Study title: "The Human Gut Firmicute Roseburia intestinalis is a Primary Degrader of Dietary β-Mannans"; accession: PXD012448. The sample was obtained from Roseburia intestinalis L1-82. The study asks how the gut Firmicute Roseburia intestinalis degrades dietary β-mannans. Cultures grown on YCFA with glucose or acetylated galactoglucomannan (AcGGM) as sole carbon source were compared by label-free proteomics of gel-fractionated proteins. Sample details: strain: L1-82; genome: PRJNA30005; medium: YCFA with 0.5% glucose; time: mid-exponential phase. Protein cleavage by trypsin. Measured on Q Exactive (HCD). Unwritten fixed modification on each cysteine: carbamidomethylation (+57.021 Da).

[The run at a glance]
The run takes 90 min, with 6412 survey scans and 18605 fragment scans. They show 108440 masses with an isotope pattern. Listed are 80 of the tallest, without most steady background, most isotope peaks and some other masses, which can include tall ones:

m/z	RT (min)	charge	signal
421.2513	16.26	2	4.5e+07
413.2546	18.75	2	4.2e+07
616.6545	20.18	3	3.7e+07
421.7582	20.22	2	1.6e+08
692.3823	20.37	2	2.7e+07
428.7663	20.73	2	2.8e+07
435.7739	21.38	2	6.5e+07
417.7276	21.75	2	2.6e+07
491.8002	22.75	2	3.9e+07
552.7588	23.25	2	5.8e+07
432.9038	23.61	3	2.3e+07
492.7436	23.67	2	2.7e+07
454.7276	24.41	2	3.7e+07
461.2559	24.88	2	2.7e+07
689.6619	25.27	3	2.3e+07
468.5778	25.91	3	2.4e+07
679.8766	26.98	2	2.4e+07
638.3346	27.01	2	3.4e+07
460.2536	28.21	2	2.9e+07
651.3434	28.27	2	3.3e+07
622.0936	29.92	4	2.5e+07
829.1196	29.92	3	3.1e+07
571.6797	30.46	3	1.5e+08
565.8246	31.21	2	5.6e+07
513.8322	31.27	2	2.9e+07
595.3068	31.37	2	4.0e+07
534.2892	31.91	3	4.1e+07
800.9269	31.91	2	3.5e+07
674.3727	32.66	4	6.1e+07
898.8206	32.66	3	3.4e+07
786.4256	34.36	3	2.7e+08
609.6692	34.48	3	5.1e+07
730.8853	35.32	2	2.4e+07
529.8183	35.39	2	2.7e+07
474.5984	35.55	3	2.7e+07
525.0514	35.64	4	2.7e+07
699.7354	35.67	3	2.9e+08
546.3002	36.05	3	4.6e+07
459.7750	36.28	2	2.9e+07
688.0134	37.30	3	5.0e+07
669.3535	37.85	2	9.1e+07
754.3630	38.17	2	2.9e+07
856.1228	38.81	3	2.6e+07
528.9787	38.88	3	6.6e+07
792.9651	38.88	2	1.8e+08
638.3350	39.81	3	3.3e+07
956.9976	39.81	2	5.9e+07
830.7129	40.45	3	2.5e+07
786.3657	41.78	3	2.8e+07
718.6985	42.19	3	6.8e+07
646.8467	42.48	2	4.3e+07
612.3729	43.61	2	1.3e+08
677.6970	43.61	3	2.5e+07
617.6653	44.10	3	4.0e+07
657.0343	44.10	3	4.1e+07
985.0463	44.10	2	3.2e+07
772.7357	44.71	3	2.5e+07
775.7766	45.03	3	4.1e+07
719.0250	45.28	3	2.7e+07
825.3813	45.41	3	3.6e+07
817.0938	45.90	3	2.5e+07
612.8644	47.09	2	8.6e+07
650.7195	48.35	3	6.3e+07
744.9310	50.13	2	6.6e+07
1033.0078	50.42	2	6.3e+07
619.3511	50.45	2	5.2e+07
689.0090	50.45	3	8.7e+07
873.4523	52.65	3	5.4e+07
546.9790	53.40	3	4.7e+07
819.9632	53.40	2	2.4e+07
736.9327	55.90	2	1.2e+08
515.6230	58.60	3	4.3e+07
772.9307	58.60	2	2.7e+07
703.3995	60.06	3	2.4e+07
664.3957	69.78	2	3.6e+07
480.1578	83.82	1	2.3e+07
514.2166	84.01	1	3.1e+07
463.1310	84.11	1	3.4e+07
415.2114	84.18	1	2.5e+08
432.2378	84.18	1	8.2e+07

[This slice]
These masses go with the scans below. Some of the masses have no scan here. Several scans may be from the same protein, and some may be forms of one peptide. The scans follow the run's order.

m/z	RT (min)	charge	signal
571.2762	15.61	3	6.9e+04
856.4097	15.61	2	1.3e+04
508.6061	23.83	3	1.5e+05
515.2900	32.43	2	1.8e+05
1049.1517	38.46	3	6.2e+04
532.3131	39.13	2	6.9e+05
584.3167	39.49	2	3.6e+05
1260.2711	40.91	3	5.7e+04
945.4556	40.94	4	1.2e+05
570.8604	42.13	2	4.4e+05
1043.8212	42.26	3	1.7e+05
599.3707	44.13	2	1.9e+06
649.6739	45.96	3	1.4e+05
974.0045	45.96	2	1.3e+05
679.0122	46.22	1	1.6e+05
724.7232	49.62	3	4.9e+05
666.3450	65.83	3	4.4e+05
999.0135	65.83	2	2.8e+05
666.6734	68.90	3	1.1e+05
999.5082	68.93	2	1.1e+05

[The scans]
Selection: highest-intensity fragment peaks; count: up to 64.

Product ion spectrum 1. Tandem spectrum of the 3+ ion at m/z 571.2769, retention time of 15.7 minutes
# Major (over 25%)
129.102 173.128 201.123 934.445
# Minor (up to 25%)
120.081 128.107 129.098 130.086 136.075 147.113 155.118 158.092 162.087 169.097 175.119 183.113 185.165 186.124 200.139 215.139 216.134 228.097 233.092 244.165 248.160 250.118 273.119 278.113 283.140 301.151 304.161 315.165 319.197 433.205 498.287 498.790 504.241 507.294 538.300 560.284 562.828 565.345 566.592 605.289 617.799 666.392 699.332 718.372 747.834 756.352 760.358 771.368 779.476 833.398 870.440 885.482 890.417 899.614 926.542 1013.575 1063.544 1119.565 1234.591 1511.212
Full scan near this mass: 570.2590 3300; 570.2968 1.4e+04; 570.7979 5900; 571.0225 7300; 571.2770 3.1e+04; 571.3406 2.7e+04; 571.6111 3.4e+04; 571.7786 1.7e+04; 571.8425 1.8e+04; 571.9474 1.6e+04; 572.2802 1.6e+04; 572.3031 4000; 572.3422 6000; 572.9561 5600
Matched peaks: 136.075 Imm-Y, 158.092 y1-NH3+, 173.128 a2+, 175.119 y1+, 183.113 b2-H2O+, 186.124 internal GK, 201.123 b2+, 215.139 internal IT, 250.118 internal NY-CO, 278.113 internal NY, 301.151 internal DGK, 304.161 y2+, 315.165 b3+, 433.205 y3+, 504.241 y4+, 560.284 y10++, 605.289 y5+, 617.799 y11++, 699.332 y12++, 718.372 y6+, 747.834 y13-NH3++, 756.352 y13++, 760.358 b7-H2O+, 833.398 y7+, 934.445 y8+, 1119.565 y10+, 1234.591 y11+
Proposed peptides: {"TVNYDGKTDITAEER": "99%"}

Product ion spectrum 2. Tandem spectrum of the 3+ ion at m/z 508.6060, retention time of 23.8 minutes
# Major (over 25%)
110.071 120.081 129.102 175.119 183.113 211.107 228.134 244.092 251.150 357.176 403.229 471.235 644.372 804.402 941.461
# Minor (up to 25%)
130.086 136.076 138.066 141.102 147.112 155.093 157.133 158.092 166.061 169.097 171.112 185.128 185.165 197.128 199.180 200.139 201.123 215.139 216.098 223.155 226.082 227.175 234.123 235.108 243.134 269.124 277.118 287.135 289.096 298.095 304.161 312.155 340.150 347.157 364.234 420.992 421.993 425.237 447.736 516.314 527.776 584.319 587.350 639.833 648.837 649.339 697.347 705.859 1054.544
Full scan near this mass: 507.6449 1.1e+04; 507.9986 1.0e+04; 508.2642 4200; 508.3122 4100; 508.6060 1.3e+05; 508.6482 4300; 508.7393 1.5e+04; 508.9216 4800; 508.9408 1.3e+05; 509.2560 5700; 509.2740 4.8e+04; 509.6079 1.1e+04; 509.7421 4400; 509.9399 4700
Matched peaks: 110.071 Imm-H, 157.133 internal AI-CO, 158.092 y1-NH3+, 175.119 y1+, 185.128 internal AI, 199.180 internal LL-CO, 200.139 a2+, 211.107 b2-NH3+, 215.139 internal EL-CO, 216.098 internal NE-CO, 223.155 internal LH-CO, 226.082 internal NE-H2O, 227.175 internal LL, 228.134 b2+, 243.134 internal EL, 244.092 internal NE, 251.150 internal LH, 287.135 y2-NH3+, 289.096 internal CGA, 298.095 internal HC, 304.161 y2+, 340.150 b3-NH3+, 357.176 b3+, 364.234 internal LLH, 403.229 y3+, 471.235 y8++, 516.314 y4+, 527.776 y9++, 584.319 y10++, 587.350 y5+, 639.833 y11-H2O++, 644.372 y6+, 648.837 y11++, 649.339 y11++ isotope, 697.347 y12-NH3++, 705.859 y12++, 804.402 y7+, 941.461 y8+, 1054.544 y9+
Proposed peptides: {"LNELLHCGAIVER": "99%"}

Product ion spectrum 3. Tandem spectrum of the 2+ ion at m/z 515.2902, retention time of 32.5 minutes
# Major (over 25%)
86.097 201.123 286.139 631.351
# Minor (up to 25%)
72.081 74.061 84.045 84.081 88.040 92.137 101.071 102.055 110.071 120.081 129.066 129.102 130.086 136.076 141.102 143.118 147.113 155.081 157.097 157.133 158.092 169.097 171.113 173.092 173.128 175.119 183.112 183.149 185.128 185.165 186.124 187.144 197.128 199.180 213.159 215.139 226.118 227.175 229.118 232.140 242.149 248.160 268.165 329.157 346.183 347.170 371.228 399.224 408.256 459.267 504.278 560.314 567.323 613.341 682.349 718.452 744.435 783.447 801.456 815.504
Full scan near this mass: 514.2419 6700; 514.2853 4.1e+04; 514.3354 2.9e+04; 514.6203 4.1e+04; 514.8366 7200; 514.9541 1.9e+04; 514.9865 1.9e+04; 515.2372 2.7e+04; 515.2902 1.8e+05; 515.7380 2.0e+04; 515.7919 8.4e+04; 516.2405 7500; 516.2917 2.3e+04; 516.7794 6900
Matched peaks: 74.061 Imm-T, 86.097 Imm-L/I, 88.040 a1+, 143.118 internal LG-CO, 155.081 internal AT-H2O, 157.133 internal LA-CO, 158.092 y1-NH3+, 171.113 internal LG, 173.092 internal AT, 175.119 y1+, 185.128 internal LA, 187.144 internal TL-CO, 197.128 internal TL-H2O, 201.123 a2+, 215.139 internal TL, 229.118 b2+, 232.140 y2+, 242.149 internal GLA, 286.139 b3+, 329.157 y3-NH3+, 346.183 y3+, 371.228 a4+, 399.224 b4+, 459.267 y4+, 560.314 y5+, 613.341 y6-H2O+, 631.351 y6+, 744.435 y7+, 783.447 y8-H2O+, 801.456 y8+
Proposed peptides: {"DLGLATLNGR": "99%"}

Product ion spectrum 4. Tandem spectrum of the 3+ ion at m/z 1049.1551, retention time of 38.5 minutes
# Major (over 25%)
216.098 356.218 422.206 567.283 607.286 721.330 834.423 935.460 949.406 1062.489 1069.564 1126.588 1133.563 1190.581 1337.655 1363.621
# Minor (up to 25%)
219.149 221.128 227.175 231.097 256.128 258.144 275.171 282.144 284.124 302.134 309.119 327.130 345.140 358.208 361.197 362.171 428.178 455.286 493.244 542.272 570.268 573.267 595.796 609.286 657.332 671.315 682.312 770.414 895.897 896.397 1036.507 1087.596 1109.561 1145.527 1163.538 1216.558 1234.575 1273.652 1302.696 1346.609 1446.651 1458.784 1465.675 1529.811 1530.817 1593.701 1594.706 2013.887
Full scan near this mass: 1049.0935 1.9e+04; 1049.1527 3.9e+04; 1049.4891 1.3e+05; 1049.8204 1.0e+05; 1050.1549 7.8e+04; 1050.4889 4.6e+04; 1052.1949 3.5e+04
Matched peaks: 216.098 internal NT, 219.149 a2+, 231.097 internal ET, 256.128 internal GPT, 258.144 y2-NH3+, 275.171 y2+, 284.124 internal TAE-H2O, 302.134 internal TAE, 327.130 internal TEN-H2O, 345.140 internal TEN, 358.208 y3-CH4SO+, 362.171 b3+, 422.206 y3+, 493.244 y4+, 542.272 a5+, 567.283 y10++, 570.268 b5+, 573.267 b10-H2O++, 595.796 y11++, 607.286 y5+, 657.332 y6-CH4SO+, 671.315 b6+, 682.312 b12++, 721.330 y6+, 770.414 y7-CH4SO+, 834.423 y7+, 895.897 b16-H2O++, 896.397 b16-NH3++, 935.460 y8+, 949.406 b8+, 1036.507 y9+, 1062.489 b9+, 1069.564 y10-CH4SO+, 1126.588 y11-CH4SO+, 1133.563 y10+, 1145.527 b10-H2O+, 1163.538 b10+, 1190.581 y11+, 1216.558 b11-H2O+, 1234.575 b11+, 1273.652 y12-CH4SO+, 1337.655 y12+, 1363.621 b12+, 1446.651 b13-H2O+, 1593.701 b14+, 1594.706 b14+ isotope
Proposed peptides: {"FVDAHTYDITAETENTFGPTTLNNAM[Oxidation]QK": "99%"}

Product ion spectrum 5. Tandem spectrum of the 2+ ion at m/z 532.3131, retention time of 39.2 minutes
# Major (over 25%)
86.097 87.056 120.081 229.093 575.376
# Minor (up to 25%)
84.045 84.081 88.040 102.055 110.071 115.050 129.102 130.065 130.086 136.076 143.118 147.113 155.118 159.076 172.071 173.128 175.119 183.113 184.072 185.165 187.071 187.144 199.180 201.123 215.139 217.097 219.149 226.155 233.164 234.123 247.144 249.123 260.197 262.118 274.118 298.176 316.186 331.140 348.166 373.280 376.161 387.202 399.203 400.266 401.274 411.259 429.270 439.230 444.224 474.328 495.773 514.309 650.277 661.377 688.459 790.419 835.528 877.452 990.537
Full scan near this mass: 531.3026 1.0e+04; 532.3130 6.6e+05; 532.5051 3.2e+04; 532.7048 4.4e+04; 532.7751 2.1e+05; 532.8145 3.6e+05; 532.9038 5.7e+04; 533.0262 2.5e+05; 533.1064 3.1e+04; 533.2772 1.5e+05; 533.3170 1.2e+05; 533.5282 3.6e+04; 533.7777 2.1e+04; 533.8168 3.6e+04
Matched peaks: 84.081 Imm-K-NH3, 86.097 Imm-L/I, 87.056 a2+, 115.050 b2+, 120.081 Imm-F, 129.102 y1-H2O+, 130.086 y1-NH3+, 147.113 y1+, 172.071 internal GN, 187.144 internal IT-CO, 215.139 internal IT, 229.093 b3+, 234.123 internal NF-CO, 260.197 y2+, 262.118 internal NF, 298.176 internal ITT-H2O, 316.186 internal ITT, 348.166 a4+, 373.280 y3+, 376.161 b4+, 429.270 internal ITTL, 474.328 y4+, 575.376 y5+, 688.459 y6+, 835.528 y7+
Proposed peptides: {"GGNFITTLIK": "99%"}
Looks chimeric with: YKDQDIEFVISEFNPKR [z=4] - 175.119 y1+, 400.266 y3+, 514.309 y4+, 650.277 b5+, 661.377 y5+, 790.419 y6+, 877.452 y7+, 990.537 y8+

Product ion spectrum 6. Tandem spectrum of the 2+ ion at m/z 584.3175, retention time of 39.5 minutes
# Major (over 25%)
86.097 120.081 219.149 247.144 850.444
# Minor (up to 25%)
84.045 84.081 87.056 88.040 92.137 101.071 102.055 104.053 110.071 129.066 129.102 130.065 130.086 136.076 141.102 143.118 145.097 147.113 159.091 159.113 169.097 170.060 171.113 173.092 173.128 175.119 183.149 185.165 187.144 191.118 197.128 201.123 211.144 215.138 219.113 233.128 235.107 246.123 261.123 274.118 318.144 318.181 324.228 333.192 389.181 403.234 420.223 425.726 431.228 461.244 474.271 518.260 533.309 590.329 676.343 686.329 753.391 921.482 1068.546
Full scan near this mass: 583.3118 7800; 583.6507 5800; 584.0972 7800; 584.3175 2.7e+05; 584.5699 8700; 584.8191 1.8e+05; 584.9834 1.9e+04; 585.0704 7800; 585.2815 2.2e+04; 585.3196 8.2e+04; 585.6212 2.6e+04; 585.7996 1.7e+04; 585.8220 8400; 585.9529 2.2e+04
Matched peaks: 84.081 Imm-K-NH3, 86.097 Imm-L/I, 120.081 Imm-F, 129.102 y1-H2O+, 130.086 y1-NH3+, 136.076 Imm-Y, 141.102 internal AP-CO, 143.118 internal GI-CO, 147.113 y1+, 159.091 Imm-W, 169.097 internal AP, 171.113 internal GI, 173.128 internal IS-CO, 191.118 internal FA-CO, 201.123 internal IS, 219.113 internal FA, 219.149 a2+, 233.128 internal PY-CO, 246.123 internal SW-CO, 247.144 b2+, 261.123 internal PY, 274.118 internal SW, 318.144 internal PYG, 318.181 b3+, 333.192 y2+, 389.181 internal APYG, 420.223 y3+, 425.726 y7++, 431.228 internal PYGI, 461.244 y8++, 518.260 internal PYGIS, 533.309 y4+, 590.329 y5+, 753.391 y6+, 850.444 y7+, 921.482 y8+, 1068.546 y9+
Proposed peptides: {"VFAPYGISWK": "99%"}

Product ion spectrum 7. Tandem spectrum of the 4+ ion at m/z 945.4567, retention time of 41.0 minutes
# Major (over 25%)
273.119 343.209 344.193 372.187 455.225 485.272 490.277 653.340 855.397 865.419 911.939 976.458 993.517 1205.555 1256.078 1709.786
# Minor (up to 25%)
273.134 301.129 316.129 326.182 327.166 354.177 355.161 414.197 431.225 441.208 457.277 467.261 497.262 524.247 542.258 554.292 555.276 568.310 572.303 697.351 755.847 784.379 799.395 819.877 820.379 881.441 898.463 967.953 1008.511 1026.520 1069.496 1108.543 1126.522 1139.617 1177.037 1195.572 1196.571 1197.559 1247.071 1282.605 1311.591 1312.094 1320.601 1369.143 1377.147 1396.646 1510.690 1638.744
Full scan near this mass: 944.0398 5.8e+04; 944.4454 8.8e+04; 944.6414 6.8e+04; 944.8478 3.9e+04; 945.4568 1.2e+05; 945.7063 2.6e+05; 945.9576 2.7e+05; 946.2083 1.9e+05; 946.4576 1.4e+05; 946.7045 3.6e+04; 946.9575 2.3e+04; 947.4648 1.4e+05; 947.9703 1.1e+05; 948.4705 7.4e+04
Matched peaks: 273.119 b3+, 273.134 internal NW-CO, 301.129 internal NW, 316.129 internal WE, 326.182 y3-NH3+, 327.166 internal PTGA, 343.209 y3+, 344.193 a4+, 354.177 b4-H2O+, 355.161 b4-NH3+, 372.187 b4+, 455.225 internal PTGAQ, 457.277 a5+, 467.261 b5-H2O+, 485.272 b5+, 490.277 y4+, 497.262 y8++, 554.292 b6-H2O+, 555.276 b6-NH3+, 568.310 internal PTGAQL, 572.303 b6+, 653.340 y5+, 755.847 y13++, 819.877 y14++, 820.379 y14++ isotope, 855.397 y15++, 865.419 y7+, 881.441 b10-NH3+, 898.463 b10+, 911.939 y16++, 967.953 y17-NH3++, 976.458 y17++, 993.517 y8+, 1008.511 b11-H2O+, 1026.520 b11+, 1069.496 y18++, 1108.543 y9+, 1126.522 y19++, 1177.037 y20++, 1195.572 y10+, 1196.571 y10+ isotope, 1205.555 y21++, 1247.071 y22-H2O++, 1256.078 y22++, 1282.605 y11+, 1311.591 y23-H2O++, 1312.094 y23-NH3++, 1320.601 y23++, 1377.147 y24++, 1396.646 y12+, 1510.690 y13+, 1638.744 y14+, 1709.786 y15+
Proposed peptides: {"NTGVISPTGAQLETGTNWEIAQNNSSDKPDYFPAR": "99%"}

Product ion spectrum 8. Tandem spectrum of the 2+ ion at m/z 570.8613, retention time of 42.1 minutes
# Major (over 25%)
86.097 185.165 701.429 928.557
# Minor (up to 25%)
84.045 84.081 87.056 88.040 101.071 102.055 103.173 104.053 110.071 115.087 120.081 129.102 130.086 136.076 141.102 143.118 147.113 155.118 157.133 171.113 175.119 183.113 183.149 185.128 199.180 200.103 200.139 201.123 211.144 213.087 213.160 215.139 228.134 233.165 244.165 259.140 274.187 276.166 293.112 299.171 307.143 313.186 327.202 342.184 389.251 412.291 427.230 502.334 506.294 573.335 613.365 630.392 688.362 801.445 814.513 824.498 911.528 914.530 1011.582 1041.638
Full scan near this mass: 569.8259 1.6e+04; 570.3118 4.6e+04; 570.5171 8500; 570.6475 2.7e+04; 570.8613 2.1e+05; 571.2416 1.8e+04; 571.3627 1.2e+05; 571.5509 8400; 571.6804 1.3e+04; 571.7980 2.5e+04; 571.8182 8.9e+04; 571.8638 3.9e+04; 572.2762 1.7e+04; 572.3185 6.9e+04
Matched peaks: 84.045 Imm-Q-NH3, 86.097 Imm-L/I, 87.056 Imm-N, 101.071 Imm-Q, 157.133 internal IA-CO, 175.119 y1+, 185.128 internal IA, 185.165 a2+, 200.103 internal AQ, 200.139 internal IN-CO, 213.160 b2+, 215.139 internal IT, 228.134 internal IN, 259.140 y2-NH3+, 276.166 y2+, 299.171 internal NIA, 313.186 internal IAQ, 327.202 b3+, 389.251 y3+, 427.230 internal NIAQ, 502.334 y4+, 613.365 y5-NH3+, 630.392 y5+, 701.429 y6+, 814.513 y7+, 911.528 y8-NH3+, 928.557 y8+, 1041.638 y9+
Proposed peptides: {"VINIAQIITR": "99%"}
Looks chimeric with: MPLLDGIEVR [z=2] - 274.187 y2+, 342.184 b3+, 573.335 y5+, 688.362 y6+, 801.445 y7+, 914.530 y8+, 1011.582 y9+

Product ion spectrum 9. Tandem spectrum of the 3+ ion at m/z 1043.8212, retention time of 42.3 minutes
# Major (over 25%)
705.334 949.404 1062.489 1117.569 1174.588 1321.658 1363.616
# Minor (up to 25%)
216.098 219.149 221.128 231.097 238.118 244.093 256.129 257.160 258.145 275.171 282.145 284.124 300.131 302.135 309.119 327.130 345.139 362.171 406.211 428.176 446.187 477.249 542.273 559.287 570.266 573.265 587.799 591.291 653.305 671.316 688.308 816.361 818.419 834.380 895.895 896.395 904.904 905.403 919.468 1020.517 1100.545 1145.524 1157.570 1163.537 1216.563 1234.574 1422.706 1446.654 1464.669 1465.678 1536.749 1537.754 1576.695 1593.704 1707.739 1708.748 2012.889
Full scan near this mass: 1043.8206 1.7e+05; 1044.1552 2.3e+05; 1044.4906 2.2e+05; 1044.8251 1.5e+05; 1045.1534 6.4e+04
Against scan 4, the neutral mass is about 16.00 Da lighter. Shared peaks include scan 4's b6+, b8+, b9+, b10+, b11+, b12+, b14+ and y2+. Moved by the same mass: scan 4's y3+ to 406.211, y4+ to 477.249, y5+ to 591.291, y6+ to 705.334, y7+ to 818.419.
Matched peaks: 216.098 internal NT, 219.149 a2+, 231.097 internal ET, 238.118 internal GPT-H2O, 244.093 internal EN, 256.129 internal GPT, 257.160 y2-H2O+, 258.145 y2-NH3+, 275.171 y2+, 284.124 internal TAE-H2O, 300.131 internal NNA, 302.135 internal TAE, 327.130 internal TEN-H2O, 345.139 internal TEN, 362.171 b3+, 406.211 y3+, 446.187 internal TENT, 477.249 y4+, 542.273 a5+, 559.287 y10++, 570.266 b5+, 573.265 b10-H2O++, 587.799 y11++, 591.291 y5+, 653.305 b6-H2O+, 671.316 b6+, 688.308 y6-NH3+, 705.334 y6+, 816.361 b7-H2O+, 818.419 y7+, 834.380 b7+, 895.895 b16-H2O++, 896.395 b16-NH3++, 904.904 b16++, 905.403 b16++ isotope, 919.468 y8+, 949.404 b8+, 1020.517 y9+, 1062.489 b9+, 1100.545 y10-NH3+, 1117.569 y10+, 1145.524 b10-H2O+, 1157.570 y11-NH3+, 1163.537 b10+, 1174.588 y11+, 1216.563 b11-H2O+, 1234.574 b11+, 1321.658 y12+, 1363.616 b12+, 1422.706 y13+, 1446.654 b13-H2O+, 1464.669 b13+, 1465.678 b13+ isotope, 1536.749 y14+, 1537.754 y14+ isotope, 1593.704 b14+, 1707.739 b15+, 1708.748 b15+ isotope, 2012.889 b18+
Proposed peptides: {"FVDAHTYDITAETENTFGPTTLNNAMQK": "99%"}

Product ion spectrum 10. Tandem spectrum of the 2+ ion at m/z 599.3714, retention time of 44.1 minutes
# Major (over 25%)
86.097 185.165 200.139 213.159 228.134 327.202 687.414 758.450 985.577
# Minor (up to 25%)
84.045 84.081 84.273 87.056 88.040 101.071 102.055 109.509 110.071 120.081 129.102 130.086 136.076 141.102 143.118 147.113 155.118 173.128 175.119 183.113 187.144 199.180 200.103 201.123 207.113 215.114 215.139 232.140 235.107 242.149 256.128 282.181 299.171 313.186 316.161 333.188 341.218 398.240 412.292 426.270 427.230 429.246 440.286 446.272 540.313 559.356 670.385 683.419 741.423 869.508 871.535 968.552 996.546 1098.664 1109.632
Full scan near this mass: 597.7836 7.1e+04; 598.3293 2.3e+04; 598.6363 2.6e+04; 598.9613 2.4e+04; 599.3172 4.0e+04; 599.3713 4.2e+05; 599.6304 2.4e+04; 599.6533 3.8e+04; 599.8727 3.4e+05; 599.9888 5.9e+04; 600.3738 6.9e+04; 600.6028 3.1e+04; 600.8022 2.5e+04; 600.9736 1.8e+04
Compared with scan 8, this peptide measures about 57.02 Da heavier. Recurring here: that scan's b2+ and b3+. Moved by the same mass: that scan's y1+ to 232.140 (y2+ here), y2+ to 333.188 (y3+ here), y3+ to 446.272 (y4+ here), y4+ to 559.356 (y5+ here), y5+ to 687.414 (y6+ here).
Matched peaks: 84.045 Imm-Q-NH3, 86.097 Imm-L/I, 87.056 Imm-N, 101.071 Imm-Q, 185.165 a2+, 187.144 internal IT-CO, 200.103 internal AQ, 200.139 internal IN-CO, 213.159 b2+, 215.114 y2-NH3+, 215.139 internal IT, 228.134 internal IN, 232.140 y2+, 242.149 internal QI, 299.171 internal NIA, 313.186 internal IAQ, 316.161 y3-NH3+, 327.202 b3+, 333.188 y3+, 341.218 internal INI, 412.292 a4+, 426.270 internal IAQI, 427.230 internal NIAQ, 429.246 y4-NH3+, 440.286 b4+, 446.272 y4+, 559.356 y5+, 670.385 y6-NH3+, 687.414 y6+, 741.423 y7-NH3+, 758.450 y7+, 871.535 y8+, 968.552 y9-NH3+, 985.577 y9+, 1098.664 y10+
Proposed peptides: {"VINIAQIITRG": "99%"}

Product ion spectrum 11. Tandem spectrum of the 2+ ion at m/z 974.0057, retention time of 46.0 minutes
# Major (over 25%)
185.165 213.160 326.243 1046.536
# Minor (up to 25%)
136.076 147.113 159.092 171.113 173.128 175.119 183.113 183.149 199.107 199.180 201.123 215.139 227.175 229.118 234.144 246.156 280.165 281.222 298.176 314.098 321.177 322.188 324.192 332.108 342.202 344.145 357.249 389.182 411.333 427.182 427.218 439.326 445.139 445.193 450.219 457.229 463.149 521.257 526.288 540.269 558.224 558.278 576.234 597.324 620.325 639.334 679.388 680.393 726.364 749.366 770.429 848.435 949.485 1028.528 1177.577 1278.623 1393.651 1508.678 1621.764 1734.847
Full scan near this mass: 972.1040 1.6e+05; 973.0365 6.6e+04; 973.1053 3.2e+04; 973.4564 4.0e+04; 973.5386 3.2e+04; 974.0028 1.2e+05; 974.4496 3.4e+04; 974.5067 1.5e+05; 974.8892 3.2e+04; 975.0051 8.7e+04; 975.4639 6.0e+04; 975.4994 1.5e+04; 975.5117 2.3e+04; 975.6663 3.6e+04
Matched peaks: 147.113 y1+, 171.113 internal VA, 173.128 internal TV-CO, 183.113 internal TV-H2O, 185.165 a2+, 199.107 internal PT, 199.180 internal LI-CO, 201.123 internal TV, 213.160 b2+, 227.175 internal LI, 229.118 internal ID, 234.144 y2+, 280.165 internal PTV-H2O, 298.176 internal PTV, 314.098 internal DDT-H2O, 321.177 y3+, 326.243 b3+, 332.108 internal DDT, 342.202 internal LID, 344.145 internal IDD, 411.333 a4+, 427.218 internal PTVE, 439.326 b4+, 445.193 internal IDDT, 450.219 y4+, 457.229 internal LIDD, 463.149 internal DDTM, 521.257 y5+, 526.288 internal PTVEV, 597.324 internal PTVEVA, 620.325 y6+, 749.366 y7+, 770.429 b7+, 848.435 y8+, 949.485 y9+, 1028.528 y10-H2O+, 1046.536 y10+, 1177.577 y11+, 1278.623 y12+, 1393.651 y13+, 1508.678 y14+, 1621.764 y15+, 1734.847 y16+
Proposed peptides: {"IVLIDDTMPTVEVAESSK": "99%"}

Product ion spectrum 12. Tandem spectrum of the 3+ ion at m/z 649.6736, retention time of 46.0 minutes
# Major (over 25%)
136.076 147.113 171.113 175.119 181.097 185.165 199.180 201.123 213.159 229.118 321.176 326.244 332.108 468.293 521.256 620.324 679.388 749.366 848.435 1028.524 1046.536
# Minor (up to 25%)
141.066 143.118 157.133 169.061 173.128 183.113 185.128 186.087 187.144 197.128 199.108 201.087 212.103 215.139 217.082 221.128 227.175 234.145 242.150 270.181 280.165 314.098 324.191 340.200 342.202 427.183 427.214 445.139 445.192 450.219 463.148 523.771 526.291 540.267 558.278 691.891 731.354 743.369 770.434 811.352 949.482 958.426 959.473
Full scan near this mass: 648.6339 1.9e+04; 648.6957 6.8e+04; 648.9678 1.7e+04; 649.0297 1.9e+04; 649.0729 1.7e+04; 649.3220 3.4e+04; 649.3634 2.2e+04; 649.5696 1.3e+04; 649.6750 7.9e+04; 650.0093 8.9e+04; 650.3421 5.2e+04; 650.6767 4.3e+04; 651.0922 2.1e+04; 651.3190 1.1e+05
The same neutral mass as scan 11, at another charge and at about the same time. Shared peaks include scan 11's y3+, y4+, y5+, y6+, y7+, y8+, y9+ and y10+.
Matched peaks: 143.118 internal VA-CO, 147.113 y1+, 171.113 internal VA, 173.128 internal TV-CO, 181.097 internal PT-H2O, 183.113 internal TV-H2O, 185.165 a2+, 199.108 internal PT, 199.180 internal LI-CO, 201.087 internal AE, 201.123 internal TV, 213.159 b2+, 217.082 internal DT, 227.175 internal LI, 229.118 internal ID, 234.145 y2+, 314.098 internal DDT-H2O, 321.176 y3+, 326.244 b3+, 332.108 internal DDT, 342.202 internal LID, 445.192 internal IDDT, 450.219 y4+, 463.148 internal DDTM, 521.256 y5+, 523.771 y10++, 526.291 internal PTVEV, 620.324 y6+, 731.354 y7-H2O+, 749.366 y7+, 770.434 b7+, 848.435 y8+, 949.482 y9+, 1028.524 y10-H2O+, 1046.536 y10+
Proposed peptides: {"IVLIDDTMPTVEVAESSK": "99%"}

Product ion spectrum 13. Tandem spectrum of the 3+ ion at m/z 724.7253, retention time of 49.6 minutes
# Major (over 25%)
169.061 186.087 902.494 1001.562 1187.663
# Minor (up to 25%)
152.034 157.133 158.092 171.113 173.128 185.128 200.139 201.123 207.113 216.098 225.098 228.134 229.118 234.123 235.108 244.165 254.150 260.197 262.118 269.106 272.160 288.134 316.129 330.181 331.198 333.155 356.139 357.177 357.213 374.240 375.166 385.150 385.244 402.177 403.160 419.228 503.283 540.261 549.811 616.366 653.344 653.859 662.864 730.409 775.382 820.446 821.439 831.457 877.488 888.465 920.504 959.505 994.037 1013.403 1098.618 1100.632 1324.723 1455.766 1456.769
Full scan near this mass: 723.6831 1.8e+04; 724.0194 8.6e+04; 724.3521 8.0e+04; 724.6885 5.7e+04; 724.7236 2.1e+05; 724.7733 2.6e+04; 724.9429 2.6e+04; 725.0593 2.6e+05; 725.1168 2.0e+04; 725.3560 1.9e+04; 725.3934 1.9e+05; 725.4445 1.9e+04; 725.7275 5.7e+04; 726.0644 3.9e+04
Matched peaks: 157.133 internal LA-CO, 158.092 a2+, 169.061 b2-NH3+, 171.113 internal VA, 173.128 internal SL-CO, 185.128 internal LA, 186.087 b2+, 200.139 internal NL-CO, 201.123 internal SL, 207.113 internal FS-CO, 216.098 internal TN, 225.098 internal HS, 228.134 internal NL, 234.123 internal NF-CO, 235.108 internal FS, 254.150 internal SLA-H2O, 260.197 y2+, 262.118 internal NF, 269.106 internal MH, 272.160 internal SLA, 316.129 b3-NH3+, 333.155 b3+, 356.139 internal MHS, 357.177 internal NLE, 357.213 y3-NH3+, 374.240 y3+, 385.244 internal SLAI, 402.177 b4-H2O+, 403.160 b4-NH3+, 419.228 internal FSLA, 503.283 y4+, 616.366 y5+, 653.859 y12-H2O++, 662.864 y12++, 730.409 y6+, 820.446 y15++, 831.457 y7+, 902.494 y8+, 920.504 y17++, 994.037 y18++, 1001.562 y9+, 1100.632 y10+, 1187.663 y11+, 1324.723 y12+, 1455.766 y13+, 1456.769 y13+ isotope
Proposed peptides: {"ANFSLAIMHSVVATNLENLK": "99%"}

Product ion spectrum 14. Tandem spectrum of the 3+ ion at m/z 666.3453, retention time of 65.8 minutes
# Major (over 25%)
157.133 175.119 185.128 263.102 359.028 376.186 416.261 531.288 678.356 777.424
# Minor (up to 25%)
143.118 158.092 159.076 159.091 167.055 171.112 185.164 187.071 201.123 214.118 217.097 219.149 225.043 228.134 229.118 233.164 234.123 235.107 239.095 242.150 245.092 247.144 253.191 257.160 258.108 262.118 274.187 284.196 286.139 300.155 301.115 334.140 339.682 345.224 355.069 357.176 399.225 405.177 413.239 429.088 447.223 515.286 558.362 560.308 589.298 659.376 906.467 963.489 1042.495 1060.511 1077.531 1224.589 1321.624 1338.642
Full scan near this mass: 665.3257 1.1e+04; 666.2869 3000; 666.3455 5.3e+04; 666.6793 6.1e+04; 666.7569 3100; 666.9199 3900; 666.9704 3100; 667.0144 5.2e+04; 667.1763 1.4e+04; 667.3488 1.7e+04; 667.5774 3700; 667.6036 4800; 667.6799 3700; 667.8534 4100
Matched peaks: 143.118 internal AV-CO, 157.133 a2+, 158.092 y1-NH3+, 159.076 internal GE-CO, 171.112 internal AV, 175.119 y1+, 185.128 b2+, 187.071 internal GE, 201.123 internal DL-CO, 214.118 internal VN, 219.149 internal VF-CO, 229.118 internal DL, 234.123 internal NF-CO, 235.107 internal FD-CO, 242.150 internal AAV, 247.144 internal VF, 257.160 y2-NH3+, 258.108 internal DAA, 262.118 internal NF, 263.102 internal FD, 274.187 y2+, 286.139 internal GEV, 301.115 internal NGE, 334.140 internal FDA, 339.682 y6++, 345.224 y3+, 357.176 internal DAAV, 376.186 internal LFD, 405.177 internal FDAA, 416.261 y4+, 447.223 b4+, 531.288 y5+, 560.308 b5+, 659.376 b6+, 678.356 y6+, 777.424 y7+, 906.467 y8+, 963.489 y9+, 1060.511 y10-NH3+, 1077.531 y10+, 1224.589 y11+, 1321.624 y12-NH3+, 1338.642 y12+
Proposed peptides: {"ALFDLVNFNGEVFDAAVR": "99%"}

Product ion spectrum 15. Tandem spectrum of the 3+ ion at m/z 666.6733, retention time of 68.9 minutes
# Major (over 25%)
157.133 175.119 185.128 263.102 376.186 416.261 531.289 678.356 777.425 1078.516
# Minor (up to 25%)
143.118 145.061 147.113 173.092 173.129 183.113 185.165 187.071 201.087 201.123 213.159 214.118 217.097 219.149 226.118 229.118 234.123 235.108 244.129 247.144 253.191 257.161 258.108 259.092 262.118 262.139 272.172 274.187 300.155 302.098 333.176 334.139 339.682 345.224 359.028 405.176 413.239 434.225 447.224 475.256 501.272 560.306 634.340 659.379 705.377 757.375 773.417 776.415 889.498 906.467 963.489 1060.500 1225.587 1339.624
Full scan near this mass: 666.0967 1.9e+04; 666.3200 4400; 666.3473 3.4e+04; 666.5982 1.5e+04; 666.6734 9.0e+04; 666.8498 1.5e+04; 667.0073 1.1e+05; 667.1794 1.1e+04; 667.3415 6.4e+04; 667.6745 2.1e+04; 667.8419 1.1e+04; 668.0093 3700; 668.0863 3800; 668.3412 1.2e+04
Relative to scan 14, this peptide measures about 0.98 Da heavier. Shared peaks include that scan's y3+, y4+, y5+, y6+, y6++, y7+, y8+ and y9+. Moved by the same mass: scan 14's y10+ to 1078.516, y11+ to 1225.587, y12+ to 1339.624.
Matched peaks: 157.133 a2+, 175.119 y1+, 185.128 b2+, 185.165 internal LV-CO, 187.071 internal GE, 201.123 internal DL-CO, 213.159 internal LV, 214.118 internal VN, 219.149 internal VF-CO, 229.118 internal DL, 234.123 internal NF-CO, 235.108 internal FD-CO, 247.144 internal VF, 257.161 y2-NH3+, 258.108 internal DAA, 262.118 internal NF, 263.102 internal FD, 274.187 y2+, 302.098 internal N[Deamidated]GE, 334.139 internal FDA, 339.682 y6++, 345.224 y3+, 376.186 internal LFD, 405.176 internal FDAA, 416.261 y4+, 447.224 b4+, 475.256 internal FDLV, 531.289 y5+, 560.306 b5+, 659.379 b6+, 678.356 y6+, 773.417 b7+, 777.425 y7+, 906.467 y8+, 963.489 y9+, 1060.500 y10-H2O+, 1078.516 y10+, 1225.587 y11+, 1339.624 y12+
Proposed peptides: {"ALFDLVNFN[Deamidated]GEVFDAAVR": "99%"}

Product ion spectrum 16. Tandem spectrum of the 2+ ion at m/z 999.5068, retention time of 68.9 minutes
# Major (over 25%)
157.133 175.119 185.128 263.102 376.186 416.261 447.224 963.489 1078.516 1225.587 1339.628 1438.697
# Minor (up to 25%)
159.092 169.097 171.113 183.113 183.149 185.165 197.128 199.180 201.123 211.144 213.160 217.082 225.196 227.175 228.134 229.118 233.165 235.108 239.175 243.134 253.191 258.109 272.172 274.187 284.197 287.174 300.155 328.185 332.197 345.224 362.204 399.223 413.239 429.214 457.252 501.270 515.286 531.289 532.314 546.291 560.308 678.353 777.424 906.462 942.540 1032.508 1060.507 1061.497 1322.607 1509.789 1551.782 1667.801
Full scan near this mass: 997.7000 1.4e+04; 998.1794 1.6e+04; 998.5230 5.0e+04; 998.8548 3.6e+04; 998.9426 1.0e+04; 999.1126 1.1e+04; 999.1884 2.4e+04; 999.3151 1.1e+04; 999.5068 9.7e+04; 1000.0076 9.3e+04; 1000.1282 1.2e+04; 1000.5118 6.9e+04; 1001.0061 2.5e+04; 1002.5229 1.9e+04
Same neutral mass as scan 15, in a different charge state and at about the same time. Shared peaks include that scan's y5+, y6+, y7+, y8+, y9+, y10+, y11+ and y12+.
Matched peaks: 157.133 a2+, 171.113 internal AV, 175.119 y1+, 185.128 b2+, 185.165 internal LV-CO, 201.123 internal DL-CO, 213.160 internal LV, 229.118 internal DL, 235.108 internal FD-CO, 258.109 internal DAA, 263.102 internal FD, 274.187 y2+, 328.185 internal DLV, 332.197 b3+, 345.224 y3+, 376.186 internal LFD, 416.261 y4+, 429.214 b4-H2O+, 447.224 b4+, 531.289 y5+, 532.314 a5+, 560.308 b5+, 678.353 y6+, 777.424 y7+, 906.462 y8+, 963.489 y9+, 1060.507 y10-H2O+, 1061.497 y10-NH3+, 1078.516 y10+, 1225.587 y11+, 1322.607 y12-NH3+, 1339.628 y12+, 1438.697 y13+, 1551.782 y14+
Proposed peptides: {"ALFDLVNFN[Deamidated]GEVFDAAVR": "99%"}

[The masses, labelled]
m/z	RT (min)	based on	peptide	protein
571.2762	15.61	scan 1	TVNYDGKTDITAEER	Major capsid protein (C7GC03)
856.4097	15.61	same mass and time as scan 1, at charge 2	TVNYDGKTDITAEER	Major capsid protein (C7GC03)
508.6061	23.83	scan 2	LNELLHCGAIVER	Major capsid protein (C7GC03)
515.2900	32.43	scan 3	DLGLATLNGR	Major capsid protein (C7GC03)
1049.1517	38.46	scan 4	FVDAHTYDITAETENTFGPTTLNNAM[Oxidation]QK	Major capsid protein (C7GC03)
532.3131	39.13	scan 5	GGNFITTLIK	Major capsid protein (C7GC03)
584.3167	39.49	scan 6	VFAPYGISWK	Major capsid protein (C7GC03)
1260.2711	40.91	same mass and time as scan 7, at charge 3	NTGVISPTGAQLETGTNWEIAQNNSSDKPDYFPAR	Major capsid protein (C7GC03)
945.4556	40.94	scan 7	NTGVISPTGAQLETGTNWEIAQNNSSDKPDYFPAR	Major capsid protein (C7GC03)
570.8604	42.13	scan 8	VINIAQIITR	Major capsid protein (C7GC03)
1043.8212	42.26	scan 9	FVDAHTYDITAETENTFGPTTLNNAMQK	Major capsid protein (C7GC03)
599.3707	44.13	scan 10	VINIAQIITRG	Major capsid protein (C7GC03)
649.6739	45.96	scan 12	IVLIDDTMPTVEVAESSK	Major capsid protein (C7GC03)
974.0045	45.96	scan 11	IVLIDDTMPTVEVAESSK	Major capsid protein (C7GC03)
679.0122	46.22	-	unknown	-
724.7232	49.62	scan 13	ANFSLAIMHSVVATNLENLK	Major capsid protein (C7GC03)
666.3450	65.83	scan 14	ALFDLVNFNGEVFDAAVR	Major capsid protein (C7GC03)
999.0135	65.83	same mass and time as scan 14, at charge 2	ALFDLVNFNGEVFDAAVR	Major capsid protein (C7GC03)
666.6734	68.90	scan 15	ALFDLVNFN[Deamidated]GEVFDAAVR	Major capsid protein (C7GC03)
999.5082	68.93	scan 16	ALFDLVNFN[Deamidated]GEVFDAAVR	Major capsid protein (C7GC03)

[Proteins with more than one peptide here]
- Scans 1, 2, 3, 4, 5, 6, 7, 8, 9, 10, 11, 12, 13, 14, 15 and 16: 12 peptides of Major capsid protein (RIL182_02242, C7GC03). These scans cover residues 2-19, 26-38, 50-59, 66-80, 147-174, 181-200, 216-243 and 295-350 of its 350 residues.